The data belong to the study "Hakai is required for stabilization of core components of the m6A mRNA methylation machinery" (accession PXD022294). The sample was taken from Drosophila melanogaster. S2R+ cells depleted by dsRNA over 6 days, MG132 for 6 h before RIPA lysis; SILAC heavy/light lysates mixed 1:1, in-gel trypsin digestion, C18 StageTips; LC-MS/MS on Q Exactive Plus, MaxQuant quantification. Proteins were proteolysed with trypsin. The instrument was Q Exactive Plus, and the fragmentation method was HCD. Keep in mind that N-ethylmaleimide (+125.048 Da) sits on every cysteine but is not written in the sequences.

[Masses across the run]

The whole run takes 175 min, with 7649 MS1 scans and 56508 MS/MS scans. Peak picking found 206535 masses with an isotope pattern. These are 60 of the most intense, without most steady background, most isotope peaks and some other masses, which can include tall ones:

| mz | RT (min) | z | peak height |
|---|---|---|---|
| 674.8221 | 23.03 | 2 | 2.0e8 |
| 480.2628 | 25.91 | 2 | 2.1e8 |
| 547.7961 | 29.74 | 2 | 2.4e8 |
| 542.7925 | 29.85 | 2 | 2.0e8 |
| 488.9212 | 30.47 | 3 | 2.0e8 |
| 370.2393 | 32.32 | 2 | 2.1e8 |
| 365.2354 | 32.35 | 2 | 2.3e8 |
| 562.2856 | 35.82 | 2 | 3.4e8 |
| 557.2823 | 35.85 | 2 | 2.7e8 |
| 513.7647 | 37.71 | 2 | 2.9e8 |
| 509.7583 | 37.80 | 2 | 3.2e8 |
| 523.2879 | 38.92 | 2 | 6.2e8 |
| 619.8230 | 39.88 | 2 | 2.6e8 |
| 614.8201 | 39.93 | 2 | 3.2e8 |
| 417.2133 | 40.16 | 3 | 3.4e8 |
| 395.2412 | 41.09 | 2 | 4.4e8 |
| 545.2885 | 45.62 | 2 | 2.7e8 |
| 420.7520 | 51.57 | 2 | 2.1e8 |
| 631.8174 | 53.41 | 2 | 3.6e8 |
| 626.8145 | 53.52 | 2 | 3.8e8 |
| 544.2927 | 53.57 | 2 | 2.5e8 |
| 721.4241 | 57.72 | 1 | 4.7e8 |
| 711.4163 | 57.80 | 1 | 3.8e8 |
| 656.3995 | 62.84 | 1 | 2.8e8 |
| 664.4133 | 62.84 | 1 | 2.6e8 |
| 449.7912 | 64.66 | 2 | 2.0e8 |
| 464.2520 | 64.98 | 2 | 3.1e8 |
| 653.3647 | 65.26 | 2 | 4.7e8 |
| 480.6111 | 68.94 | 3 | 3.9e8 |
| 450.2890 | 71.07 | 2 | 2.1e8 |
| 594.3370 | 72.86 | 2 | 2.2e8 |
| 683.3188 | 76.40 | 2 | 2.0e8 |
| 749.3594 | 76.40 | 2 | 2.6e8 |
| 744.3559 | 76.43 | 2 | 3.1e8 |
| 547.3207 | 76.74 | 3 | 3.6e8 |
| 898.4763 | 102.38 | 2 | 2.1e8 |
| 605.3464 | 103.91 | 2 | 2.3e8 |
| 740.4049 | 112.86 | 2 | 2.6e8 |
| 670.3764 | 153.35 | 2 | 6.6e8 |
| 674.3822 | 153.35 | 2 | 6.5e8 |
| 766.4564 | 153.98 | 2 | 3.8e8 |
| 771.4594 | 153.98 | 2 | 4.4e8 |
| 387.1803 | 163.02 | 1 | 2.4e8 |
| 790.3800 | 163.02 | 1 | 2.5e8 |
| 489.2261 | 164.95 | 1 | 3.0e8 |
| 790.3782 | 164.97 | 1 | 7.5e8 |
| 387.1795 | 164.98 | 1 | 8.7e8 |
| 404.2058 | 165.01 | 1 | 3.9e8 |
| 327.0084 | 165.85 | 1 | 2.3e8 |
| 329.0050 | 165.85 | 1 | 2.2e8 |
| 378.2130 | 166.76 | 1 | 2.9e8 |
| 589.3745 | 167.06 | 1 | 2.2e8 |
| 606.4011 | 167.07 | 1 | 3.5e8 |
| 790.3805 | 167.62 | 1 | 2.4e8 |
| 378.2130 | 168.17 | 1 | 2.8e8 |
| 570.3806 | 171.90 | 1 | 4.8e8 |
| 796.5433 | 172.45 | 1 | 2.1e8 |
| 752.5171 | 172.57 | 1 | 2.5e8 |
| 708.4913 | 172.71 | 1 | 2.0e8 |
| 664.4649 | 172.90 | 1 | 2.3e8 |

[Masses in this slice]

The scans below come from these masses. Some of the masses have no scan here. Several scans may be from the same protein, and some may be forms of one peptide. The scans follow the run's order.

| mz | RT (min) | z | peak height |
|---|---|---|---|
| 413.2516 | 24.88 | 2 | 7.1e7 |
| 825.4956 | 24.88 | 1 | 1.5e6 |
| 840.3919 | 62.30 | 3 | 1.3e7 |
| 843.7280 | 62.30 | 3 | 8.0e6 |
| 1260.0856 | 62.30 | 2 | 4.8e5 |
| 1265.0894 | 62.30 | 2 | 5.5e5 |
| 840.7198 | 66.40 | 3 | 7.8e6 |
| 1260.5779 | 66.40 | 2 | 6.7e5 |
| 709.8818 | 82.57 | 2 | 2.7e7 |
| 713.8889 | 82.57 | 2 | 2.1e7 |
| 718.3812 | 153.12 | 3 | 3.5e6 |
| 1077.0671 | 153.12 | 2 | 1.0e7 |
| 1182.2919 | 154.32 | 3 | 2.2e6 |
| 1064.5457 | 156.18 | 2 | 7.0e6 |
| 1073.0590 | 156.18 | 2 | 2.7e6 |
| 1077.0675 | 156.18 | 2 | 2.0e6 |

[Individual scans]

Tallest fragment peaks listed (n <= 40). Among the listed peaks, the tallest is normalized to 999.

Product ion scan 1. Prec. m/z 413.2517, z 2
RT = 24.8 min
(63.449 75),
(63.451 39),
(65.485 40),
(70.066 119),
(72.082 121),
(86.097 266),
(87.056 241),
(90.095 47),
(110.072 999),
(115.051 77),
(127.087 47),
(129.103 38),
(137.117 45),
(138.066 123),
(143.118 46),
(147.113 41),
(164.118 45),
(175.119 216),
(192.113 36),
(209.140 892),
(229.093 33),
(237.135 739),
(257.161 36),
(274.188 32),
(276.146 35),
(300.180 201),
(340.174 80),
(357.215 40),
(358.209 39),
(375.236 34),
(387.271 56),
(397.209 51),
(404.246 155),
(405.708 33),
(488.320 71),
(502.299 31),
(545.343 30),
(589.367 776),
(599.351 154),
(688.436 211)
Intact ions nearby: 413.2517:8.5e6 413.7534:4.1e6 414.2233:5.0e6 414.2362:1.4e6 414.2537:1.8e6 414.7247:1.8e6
Fragment annotation: y1 175.12, y2 274.19, y3 375.24, y4 488.32, y5 589.37, y6 688.44, b2 237.14, y2-NH3 257.16, y3-NH3 358.21, a2 209.14, prec-H2O²⁺ 404.25, imm. V 72.08, imm. L/I 86.10, imm. H 110.07
Candidate: HVTITVR (prob. 99%)
Source protein: MIP15702p (Pax, D3DMM0)

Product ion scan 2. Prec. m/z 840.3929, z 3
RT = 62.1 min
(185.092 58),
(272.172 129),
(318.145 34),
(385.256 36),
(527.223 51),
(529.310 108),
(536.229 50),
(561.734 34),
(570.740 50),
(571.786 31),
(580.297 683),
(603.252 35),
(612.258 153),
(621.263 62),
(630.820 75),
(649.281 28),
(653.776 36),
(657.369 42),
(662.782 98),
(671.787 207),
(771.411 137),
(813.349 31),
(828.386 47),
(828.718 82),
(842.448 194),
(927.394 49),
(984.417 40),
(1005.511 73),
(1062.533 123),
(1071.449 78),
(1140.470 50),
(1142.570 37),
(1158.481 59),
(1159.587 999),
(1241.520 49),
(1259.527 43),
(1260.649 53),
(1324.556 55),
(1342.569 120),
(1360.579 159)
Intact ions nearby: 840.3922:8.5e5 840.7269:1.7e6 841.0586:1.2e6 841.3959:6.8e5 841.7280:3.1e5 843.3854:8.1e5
Fragment annotation: y2 272.17, y3 385.26, y5 529.31, y6 657.37, y7 771.41, y8 842.45, y9 1005.51, y10 1062.53, y11 1159.59, y11²⁺ 580.30, y12²⁺ 630.82, b2 185.09, b8 813.35, b9 927.39, b10 984.42, b11 1071.45, b11²⁺ 536.23, b12 1158.48, b13 1259.53, b14 1360.58, y11-NH3²⁺ 571.79, b11-H2O²⁺ 527.22, b12-H2O 1140.47, b12-H2O²⁺ 570.74, b13-H2O 1241.52, b13-H2O²⁺ 621.26, b14-H2O 1342.57, b14-H2O²⁺ 671.79, int PGY 318.15
Candidate: SPTAGHDFNGSSTTPGYANQGSLPR (prob. 99%)
Source protein: MIP15702p (Pax, D3DMM0)

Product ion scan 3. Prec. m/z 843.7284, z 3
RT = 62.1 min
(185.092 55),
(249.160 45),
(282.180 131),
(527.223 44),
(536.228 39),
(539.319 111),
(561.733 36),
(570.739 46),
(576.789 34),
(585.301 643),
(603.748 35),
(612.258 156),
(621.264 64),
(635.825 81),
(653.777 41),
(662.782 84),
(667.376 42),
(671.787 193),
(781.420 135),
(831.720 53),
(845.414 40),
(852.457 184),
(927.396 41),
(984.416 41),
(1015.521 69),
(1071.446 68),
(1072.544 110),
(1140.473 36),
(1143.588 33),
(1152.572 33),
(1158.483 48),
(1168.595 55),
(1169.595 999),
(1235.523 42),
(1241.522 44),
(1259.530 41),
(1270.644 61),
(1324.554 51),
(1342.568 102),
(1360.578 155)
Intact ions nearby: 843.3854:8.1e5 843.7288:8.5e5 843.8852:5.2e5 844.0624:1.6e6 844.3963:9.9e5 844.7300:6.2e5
Relative to scan 2, the neutral mass is about 10.01 Da heavier. Recurring here: that scan's b2, b9, b10, b11, b11²⁺, b12, b13 and b14. Shifted by that mass: scan 2's y2 to 282.18, y5 to 539.32, y6 to 667.38, y7 to 781.42, y8 to 852.46.
Fragment annotation: y2 282.18, y5 539.32, y6 667.38, y7 781.42, y8 852.46, y9 1015.52, y10 1072.54, y11 1169.60, y11²⁺ 585.30, y12 1270.64, y12²⁺ 635.83, b2 185.09, b9 927.40, b10 984.42, b11 1071.45, b11²⁺ 536.23, b12 1158.48, b13 1259.53, b14 1360.58, y11-NH3 1152.57, y11-NH3²⁺ 576.79, b11-H2O²⁺ 527.22, b12-H2O 1140.47, b12-H2O²⁺ 570.74, b13-H2O 1241.52, b13-H2O²⁺ 621.26, b14-H2O 1342.57, b14-H2O²⁺ 671.79
Candidate: SPTAGHDFNGSSTTPGYANQGSLPR[Label:13C(6)15N(4)] (prob. 99%)
Source protein: MIP15702p (Pax, D3DMM0)

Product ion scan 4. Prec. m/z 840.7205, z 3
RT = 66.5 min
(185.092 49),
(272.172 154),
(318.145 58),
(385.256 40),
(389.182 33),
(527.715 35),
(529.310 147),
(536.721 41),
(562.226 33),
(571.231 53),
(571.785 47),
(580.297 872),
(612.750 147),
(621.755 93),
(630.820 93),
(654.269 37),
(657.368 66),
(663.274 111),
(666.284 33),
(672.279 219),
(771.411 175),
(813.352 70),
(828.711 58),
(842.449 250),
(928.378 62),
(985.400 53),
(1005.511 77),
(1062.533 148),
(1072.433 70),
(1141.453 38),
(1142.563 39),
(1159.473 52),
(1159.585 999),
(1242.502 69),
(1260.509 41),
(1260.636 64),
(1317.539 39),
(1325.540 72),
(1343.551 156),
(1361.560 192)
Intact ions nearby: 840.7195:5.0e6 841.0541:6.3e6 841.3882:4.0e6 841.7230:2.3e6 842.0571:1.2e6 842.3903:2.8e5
Relative to scan 2, this peptide measures about 0.98 Da heavier. Shared peaks include that scan's y6, y7, y8, y9, y10, y11, y11²⁺ and y12²⁺. Moved by the same mass, divided by the ion's charge: scan 2's b9 to 928.38, b10 to 985.40, b11 to 1072.43, b11²⁺ to 536.72, b12 to 1159.47.
Fragment annotation: y2 272.17, y3 385.26, y5 529.31, y6 657.37, y7 771.41, y8 842.45, y9 1005.51, y10 1062.53, y11 1159.59, y11²⁺ 580.30, y12 1260.64, y12²⁺ 630.82, b2 185.09, b7 666.28, b8 813.35, b9 928.38, b10 985.40, b11 1072.43, b11²⁺ 536.72, b12 1159.47, b13 1260.51, b14 1361.56, y11-NH3 1142.56, y11-NH3²⁺ 571.79, b11-H2O²⁺ 527.72, b12-H2O 1141.45, b12-H2O²⁺ 571.23, b13-H2O 1242.50, b13-H2O²⁺ 621.76, b14-H2O 1343.55, b14-H2O²⁺ 672.28, int PGY 318.15, int PGYA 389.18
Candidate: SPTAGHDFN[Deamidated]GSSTTPGYANQGSLPR (prob. 99%)
Source protein: MIP15702p (Pax, D3DMM0)

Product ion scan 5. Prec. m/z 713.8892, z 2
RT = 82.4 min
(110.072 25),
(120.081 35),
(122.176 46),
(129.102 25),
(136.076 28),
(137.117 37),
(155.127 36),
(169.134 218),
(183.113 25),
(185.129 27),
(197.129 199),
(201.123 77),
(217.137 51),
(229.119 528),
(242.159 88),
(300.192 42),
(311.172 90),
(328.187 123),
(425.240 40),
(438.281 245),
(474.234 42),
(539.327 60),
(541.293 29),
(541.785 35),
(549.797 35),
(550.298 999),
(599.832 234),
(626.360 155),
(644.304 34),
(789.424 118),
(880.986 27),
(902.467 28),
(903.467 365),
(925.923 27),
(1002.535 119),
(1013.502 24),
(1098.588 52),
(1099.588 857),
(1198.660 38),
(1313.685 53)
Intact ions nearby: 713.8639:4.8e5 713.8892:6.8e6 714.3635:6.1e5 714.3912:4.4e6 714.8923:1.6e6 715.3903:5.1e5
Fragment annotation: y1 155.13, y2 242.16, y4 438.28, y5 539.33, y6 626.36, y7 789.42, y8 903.47, y9 1002.54, y10 1099.59, y10²⁺ 550.30, y11 1198.66, y11²⁺ 599.83, y12 1313.69, b2 229.12, b3 328.19, b4 425.24, y1-H2O 137.12, y10-H2O²⁺ 541.29, y10-NH3²⁺ 541.79, a2 201.12, a3 300.19, int VP-CO 169.13, int VP 197.13, int PVN 311.17, int PVNY 474.23, imm. Y 136.08
Candidate: IDVPVNYSTPVSK[Label:13C(6)15N(2)] (prob. 99%)
Source protein: MIP15702p (Pax, D3DMM0)

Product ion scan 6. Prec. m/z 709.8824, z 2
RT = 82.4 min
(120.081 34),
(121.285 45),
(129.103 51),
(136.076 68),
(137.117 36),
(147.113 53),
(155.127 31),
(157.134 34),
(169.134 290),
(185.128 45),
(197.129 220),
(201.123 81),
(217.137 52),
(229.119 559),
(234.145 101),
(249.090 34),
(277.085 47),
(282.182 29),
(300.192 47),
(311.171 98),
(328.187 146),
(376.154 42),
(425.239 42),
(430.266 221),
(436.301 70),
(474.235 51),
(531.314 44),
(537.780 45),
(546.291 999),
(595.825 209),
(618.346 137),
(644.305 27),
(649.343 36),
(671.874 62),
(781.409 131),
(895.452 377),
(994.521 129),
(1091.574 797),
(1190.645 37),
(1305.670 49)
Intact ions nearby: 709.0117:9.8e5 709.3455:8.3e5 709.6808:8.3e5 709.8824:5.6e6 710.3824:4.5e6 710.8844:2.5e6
Relative to scan 5, this peptide measures about 8.01 Da lighter. Recurring here: scan 5's b2, b3 and b4. Moved by the same mass: scan 5's y1 to 147.11, y2 to 234.15, y4 to 430.27, y5 to 531.31, y6 to 618.35.
Fragment annotation: y1 147.11, y2 234.15, y4 430.27, y5 531.31, y6 618.35, y7 781.41, y8 895.45, y9 994.52, y10 1091.57, y10²⁺ 546.29, y11 1190.65, y11²⁺ 595.83, y12 1305.67, b2 229.12, b3 328.19, b4 425.24, y1-H2O 129.10, y10-NH3²⁺ 537.78, a2 201.12, a3 300.19, int VP-CO 169.13, int VP 197.13, int PVN 311.17, int PVNY 474.24, imm. Y 136.08
Candidate: IDVPVNYSTPVSK (prob. 99%)
Source protein: MIP15702p (Pax, D3DMM0)

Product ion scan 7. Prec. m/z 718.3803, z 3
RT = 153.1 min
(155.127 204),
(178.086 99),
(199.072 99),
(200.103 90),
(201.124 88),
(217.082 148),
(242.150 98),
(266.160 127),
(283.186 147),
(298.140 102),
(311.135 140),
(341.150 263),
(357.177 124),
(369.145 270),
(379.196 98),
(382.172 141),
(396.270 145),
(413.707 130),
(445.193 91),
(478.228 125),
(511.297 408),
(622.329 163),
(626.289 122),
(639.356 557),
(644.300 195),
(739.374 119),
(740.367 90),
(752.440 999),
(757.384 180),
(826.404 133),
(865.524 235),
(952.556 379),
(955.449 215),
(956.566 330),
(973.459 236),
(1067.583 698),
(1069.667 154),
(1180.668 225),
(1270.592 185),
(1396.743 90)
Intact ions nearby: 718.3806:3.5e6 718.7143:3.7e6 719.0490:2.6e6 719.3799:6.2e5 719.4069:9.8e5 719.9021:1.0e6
Fragment annotation: y1 155.13, y2 283.19, y3 396.27, y4 511.30, y5 639.36, y6 752.44, y7 865.52, y8 952.56, y9 1067.58, y10 1180.67, y12 1396.74, b2 200.10, b8 644.30, b9 757.38, b11 973.46, y2-NH3 266.16, y5-NH3 622.33, b4-NH3 311.14, b5-NH3 382.17, b8-H2O 626.29, b9-H2O 739.37, b10-H2O 826.40, b11-H2O 955.45, b14-H2O 1270.59, int SE-H2O 199.07, int LS 201.12, int SE 217.08, int LQ 242.15, int LQD 357.18, int SELD 445.19
Candidate: QAAGASTGLSELDSLLQDLQK[Label:13C(6)15N(2)] (prob. 99%)
Source protein: MIP15702p (Pax, D3DMM0)

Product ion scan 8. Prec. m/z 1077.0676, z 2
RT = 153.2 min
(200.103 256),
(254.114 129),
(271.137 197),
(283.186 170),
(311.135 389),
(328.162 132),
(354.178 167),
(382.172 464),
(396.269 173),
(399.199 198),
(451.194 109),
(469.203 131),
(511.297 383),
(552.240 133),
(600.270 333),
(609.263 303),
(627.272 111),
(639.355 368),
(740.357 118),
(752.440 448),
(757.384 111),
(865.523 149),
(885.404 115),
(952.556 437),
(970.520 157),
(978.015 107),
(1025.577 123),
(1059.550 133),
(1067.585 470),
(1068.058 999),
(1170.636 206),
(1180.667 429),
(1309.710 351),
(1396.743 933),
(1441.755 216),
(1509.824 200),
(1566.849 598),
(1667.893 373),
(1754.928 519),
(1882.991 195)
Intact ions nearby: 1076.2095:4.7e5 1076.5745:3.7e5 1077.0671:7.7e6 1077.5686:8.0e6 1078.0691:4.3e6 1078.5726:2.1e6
Same neutral mass as scan 7, at another charge and at about the same time. Shared peaks include scan 7's y4, y5, y6, y7, y8, y9, y10 and y12.
Fragment annotation: y2 283.19, y3 396.27, y4 511.30, y5 639.36, y6 752.44, y7 865.52, y8 952.56, y9 1067.59, y10 1180.67, y11 1309.71, y12 1396.74, y13 1509.82, y14 1566.85, y15 1667.89, y16 1754.93, y18 1882.99, b2 200.10, b3 271.14, b4 328.16, b5 399.20, b9 757.38, b3-NH3 254.11, b4-NH3 311.14, b5-NH3 382.17, b6-NH3 469.20, b8-NH3 627.27, b9-NH3 740.36, prec-H2O²⁺ 1068.06
Candidate: QAAGASTGLSELDSLLQDLQK[Label:13C(6)15N(2)] (prob. 99%)
Source protein: MIP15702p (Pax, D3DMM0)

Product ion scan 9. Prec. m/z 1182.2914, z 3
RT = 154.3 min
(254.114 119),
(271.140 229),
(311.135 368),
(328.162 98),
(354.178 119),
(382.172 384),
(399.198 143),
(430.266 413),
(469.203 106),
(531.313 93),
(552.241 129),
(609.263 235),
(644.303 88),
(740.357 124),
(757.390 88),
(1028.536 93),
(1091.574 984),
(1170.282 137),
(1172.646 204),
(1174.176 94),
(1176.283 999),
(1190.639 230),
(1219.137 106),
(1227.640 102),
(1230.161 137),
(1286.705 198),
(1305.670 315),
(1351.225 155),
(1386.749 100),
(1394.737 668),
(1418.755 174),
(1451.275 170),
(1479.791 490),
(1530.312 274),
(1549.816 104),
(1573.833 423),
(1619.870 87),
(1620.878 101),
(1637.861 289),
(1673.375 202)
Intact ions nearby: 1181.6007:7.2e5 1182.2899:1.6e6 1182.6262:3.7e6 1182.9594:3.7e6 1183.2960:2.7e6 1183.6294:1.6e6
Compared with scan 6, this peptide measures about 2126.10 Da heavier. Shared peaks include scan 6's y4, y5, y10, y11 and y12.
Fragment annotation: y4 430.27, y5 531.31, y10 1091.57, y11 1190.64, y12 1305.67, y13 1418.76, y21²⁺ 1172.65, y22²⁺ 1230.16, y23²⁺ 1286.71, y24²⁺ 1351.23, y25²⁺ 1394.74, y26²⁺ 1451.28, y27²⁺ 1479.79, y28²⁺ 1530.31, y29²⁺ 1573.83, y31²⁺ 1637.86, y32²⁺ 1673.38, b3 271.14, b4 328.16, b5 399.20, b8 644.30, b9 757.39, b24²⁺ 1227.64, b3-NH3 254.11, b4-NH3 311.14, b5-NH3 382.17, b6-NH3 469.20, b9-NH3 740.36, b24-NH3²⁺ 1219.14, prec-H2O³⁺ 1176.28
Candidate: QAAGASTGLSELDSLLQDLQKIDVPVNYSTPVSK (prob. 99%)
Source protein: MIP15702p (Pax, D3DMM0)

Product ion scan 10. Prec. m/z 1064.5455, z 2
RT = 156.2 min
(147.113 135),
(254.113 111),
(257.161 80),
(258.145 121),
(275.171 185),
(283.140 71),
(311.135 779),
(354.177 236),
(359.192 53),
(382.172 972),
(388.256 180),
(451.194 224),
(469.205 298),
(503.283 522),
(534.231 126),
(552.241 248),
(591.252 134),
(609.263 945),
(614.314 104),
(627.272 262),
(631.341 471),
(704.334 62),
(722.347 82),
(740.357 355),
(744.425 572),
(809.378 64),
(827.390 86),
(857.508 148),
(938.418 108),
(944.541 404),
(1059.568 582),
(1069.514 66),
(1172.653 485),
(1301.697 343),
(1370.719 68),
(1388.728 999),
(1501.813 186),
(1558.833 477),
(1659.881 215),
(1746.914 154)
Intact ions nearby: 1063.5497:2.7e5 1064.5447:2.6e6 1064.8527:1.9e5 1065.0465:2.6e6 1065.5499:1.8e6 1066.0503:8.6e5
Fragment annotation: y1 147.11, y2 275.17, y3 388.26, y4 503.28, y5 631.34, y6 744.43, y7 857.51, y8 944.54, y9 1059.57, y10 1172.65, y11 1301.70, y12 1388.73, y13 1501.81, y14 1558.83, y15 1659.88, y16 1746.91, b3 254.11, b4 311.14, b5 382.17, b6 469.21, b8 627.27, b9 740.36, b10 827.39, b12 1069.51, y2-H2O 257.16, y2-NH3 258.15, y5-NH3 614.31, y12-H2O 1370.72, b6-H2O 451.19, b7-H2O 552.24, b8-H2O 609.26, b9-H2O 722.35, b10-H2O 809.38, b11-H2O 938.42, a4 283.14, a5 354.18, int STGL 359.19
Candidate: [Gln->pyro-Glu]-QAAGASTGLSELDSLLQDLQK (prob. 99%)
Source protein: MIP15702p (Pax, D3DMM0)

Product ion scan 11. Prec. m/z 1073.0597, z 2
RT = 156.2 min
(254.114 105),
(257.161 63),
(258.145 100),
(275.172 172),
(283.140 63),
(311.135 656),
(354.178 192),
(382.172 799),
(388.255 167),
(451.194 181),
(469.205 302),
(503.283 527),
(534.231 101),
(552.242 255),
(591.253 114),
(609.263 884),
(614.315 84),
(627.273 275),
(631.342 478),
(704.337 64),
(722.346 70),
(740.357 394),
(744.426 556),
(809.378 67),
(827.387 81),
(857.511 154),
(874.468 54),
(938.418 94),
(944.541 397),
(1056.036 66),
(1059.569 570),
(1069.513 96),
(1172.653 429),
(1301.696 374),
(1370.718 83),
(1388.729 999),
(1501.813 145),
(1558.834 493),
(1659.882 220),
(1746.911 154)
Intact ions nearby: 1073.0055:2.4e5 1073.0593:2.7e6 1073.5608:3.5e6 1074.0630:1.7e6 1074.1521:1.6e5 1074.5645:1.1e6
Compared with scan 7, this peptide measures about 8.01 Da lighter. Shifted by that mass: that scan's y2 to 275.17, y3 to 388.26, y4 to 503.28, y5 to 631.34, y6 to 744.43.
Fragment annotation: y2 275.17, y3 388.26, y4 503.28, y5 631.34, y6 744.43, y7 857.51, y8 944.54, y9 1059.57, y10 1172.65, y11 1301.70, y12 1388.73, y13 1501.81, y14 1558.83, y15 1659.88, y16 1746.91, y2-H2O 257.16, y2-NH3 258.15, y5-NH3 614.32, y12-H2O 1370.72, b3-NH3 254.11, b4-NH3 311.14, b5-NH3 382.17, b6-NH3 469.21, b8-NH3 627.27, b9-NH3 740.36, b10-NH3 827.39, b12-NH3 1069.51
Candidate: QAAGASTGLSELDSLLQDLQK (prob. 99%)
Source protein: MIP15702p (Pax, D3DMM0)

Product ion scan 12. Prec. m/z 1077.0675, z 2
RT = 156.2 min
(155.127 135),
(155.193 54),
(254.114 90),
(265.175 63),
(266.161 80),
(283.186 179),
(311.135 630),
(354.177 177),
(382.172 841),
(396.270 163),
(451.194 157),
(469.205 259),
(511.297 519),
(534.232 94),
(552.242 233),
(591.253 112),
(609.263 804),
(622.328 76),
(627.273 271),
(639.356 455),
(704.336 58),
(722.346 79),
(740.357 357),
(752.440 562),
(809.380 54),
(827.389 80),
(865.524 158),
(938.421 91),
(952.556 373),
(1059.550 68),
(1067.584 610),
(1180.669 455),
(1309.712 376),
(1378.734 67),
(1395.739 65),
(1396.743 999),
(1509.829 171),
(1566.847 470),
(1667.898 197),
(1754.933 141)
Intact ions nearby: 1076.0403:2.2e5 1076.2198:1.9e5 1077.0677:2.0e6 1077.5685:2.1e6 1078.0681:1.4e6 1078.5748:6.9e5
Same precursor as scan 8, but 3 min later. The peaks in common include scan 8's y9, y10, y11, y12, y13, y14, y15 and y16.
Fragment annotation: y1 155.13, y2 283.19, y3 396.27, y4 511.30, y5 639.36, y6 752.44, y7 865.52, y8 952.56, y9 1067.58, y10 1180.67, y11 1309.71, y12 1396.74, y13 1509.83, y14 1566.85, y15 1667.90, y16 1754.93, y2-H2O 265.18, y2-NH3 266.16, y5-NH3 622.33, y12-H2O 1378.73, b3-NH3 254.11, b4-NH3 311.14, b5-NH3 382.17, b6-NH3 469.21, b8-NH3 627.27, b9-NH3 740.36, b10-NH3 827.39
Candidate: QAAGASTGLSELDSLLQDLQK[Label:13C(6)15N(2)] (prob. 99%)
Source protein: MIP15702p (Pax, D3DMM0)

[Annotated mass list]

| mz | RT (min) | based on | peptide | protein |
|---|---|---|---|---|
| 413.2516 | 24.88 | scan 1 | HVTITVR | Pax |
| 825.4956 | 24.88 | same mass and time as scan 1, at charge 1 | HVTITVR | Pax |
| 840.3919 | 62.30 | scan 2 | SPTAGHDFNGSSTTPGYANQGSLPR | Pax |
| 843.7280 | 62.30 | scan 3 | SPTAGHDFNGSSTTPGYANQGSLPR[Label:13C(6)15N(4)] | Pax |
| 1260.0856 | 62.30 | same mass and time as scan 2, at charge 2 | SPTAGHDFNGSSTTPGYANQGSLPR | Pax |
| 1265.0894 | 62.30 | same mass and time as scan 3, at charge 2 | SPTAGHDFNGSSTTPGYANQGSLPR[Label:13C(6)15N(4)] | Pax |
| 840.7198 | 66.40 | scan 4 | SPTAGHDFN[Deamidated]GSSTTPGYANQGSLPR | Pax |
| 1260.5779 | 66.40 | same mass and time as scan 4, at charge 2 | SPTAGHDFN[Deamidated]GSSTTPGYANQGSLPR | Pax |
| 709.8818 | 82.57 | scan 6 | IDVPVNYSTPVSK | Pax |
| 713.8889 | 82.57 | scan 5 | IDVPVNYSTPVSK[Label:13C(6)15N(2)] | Pax |
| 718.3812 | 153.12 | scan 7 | QAAGASTGLSELDSLLQDLQK[Label:13C(6)15N(2)] | Pax |
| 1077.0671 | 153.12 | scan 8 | QAAGASTGLSELDSLLQDLQK[Label:13C(6)15N(2)] | Pax |
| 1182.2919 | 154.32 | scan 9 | QAAGASTGLSELDSLLQDLQKIDVPVNYSTPVSK | Pax |
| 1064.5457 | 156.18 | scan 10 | [Gln->pyro-Glu]-QAAGASTGLSELDSLLQDLQK | Pax |
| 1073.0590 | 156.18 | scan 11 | QAAGASTGLSELDSLLQDLQK | Pax |
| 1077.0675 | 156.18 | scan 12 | QAAGASTGLSELDSLLQDLQK[Label:13C(6)15N(2)] | Pax |

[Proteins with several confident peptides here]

- Scans 1, 2, 3, 4, 5, 6, 7, 8, 9, 10, 11 and 12: 5 peptides of MIP15702p (Pax, D3DMM0). These scans cover residues 76-134 and 179-185 of its 563 residues.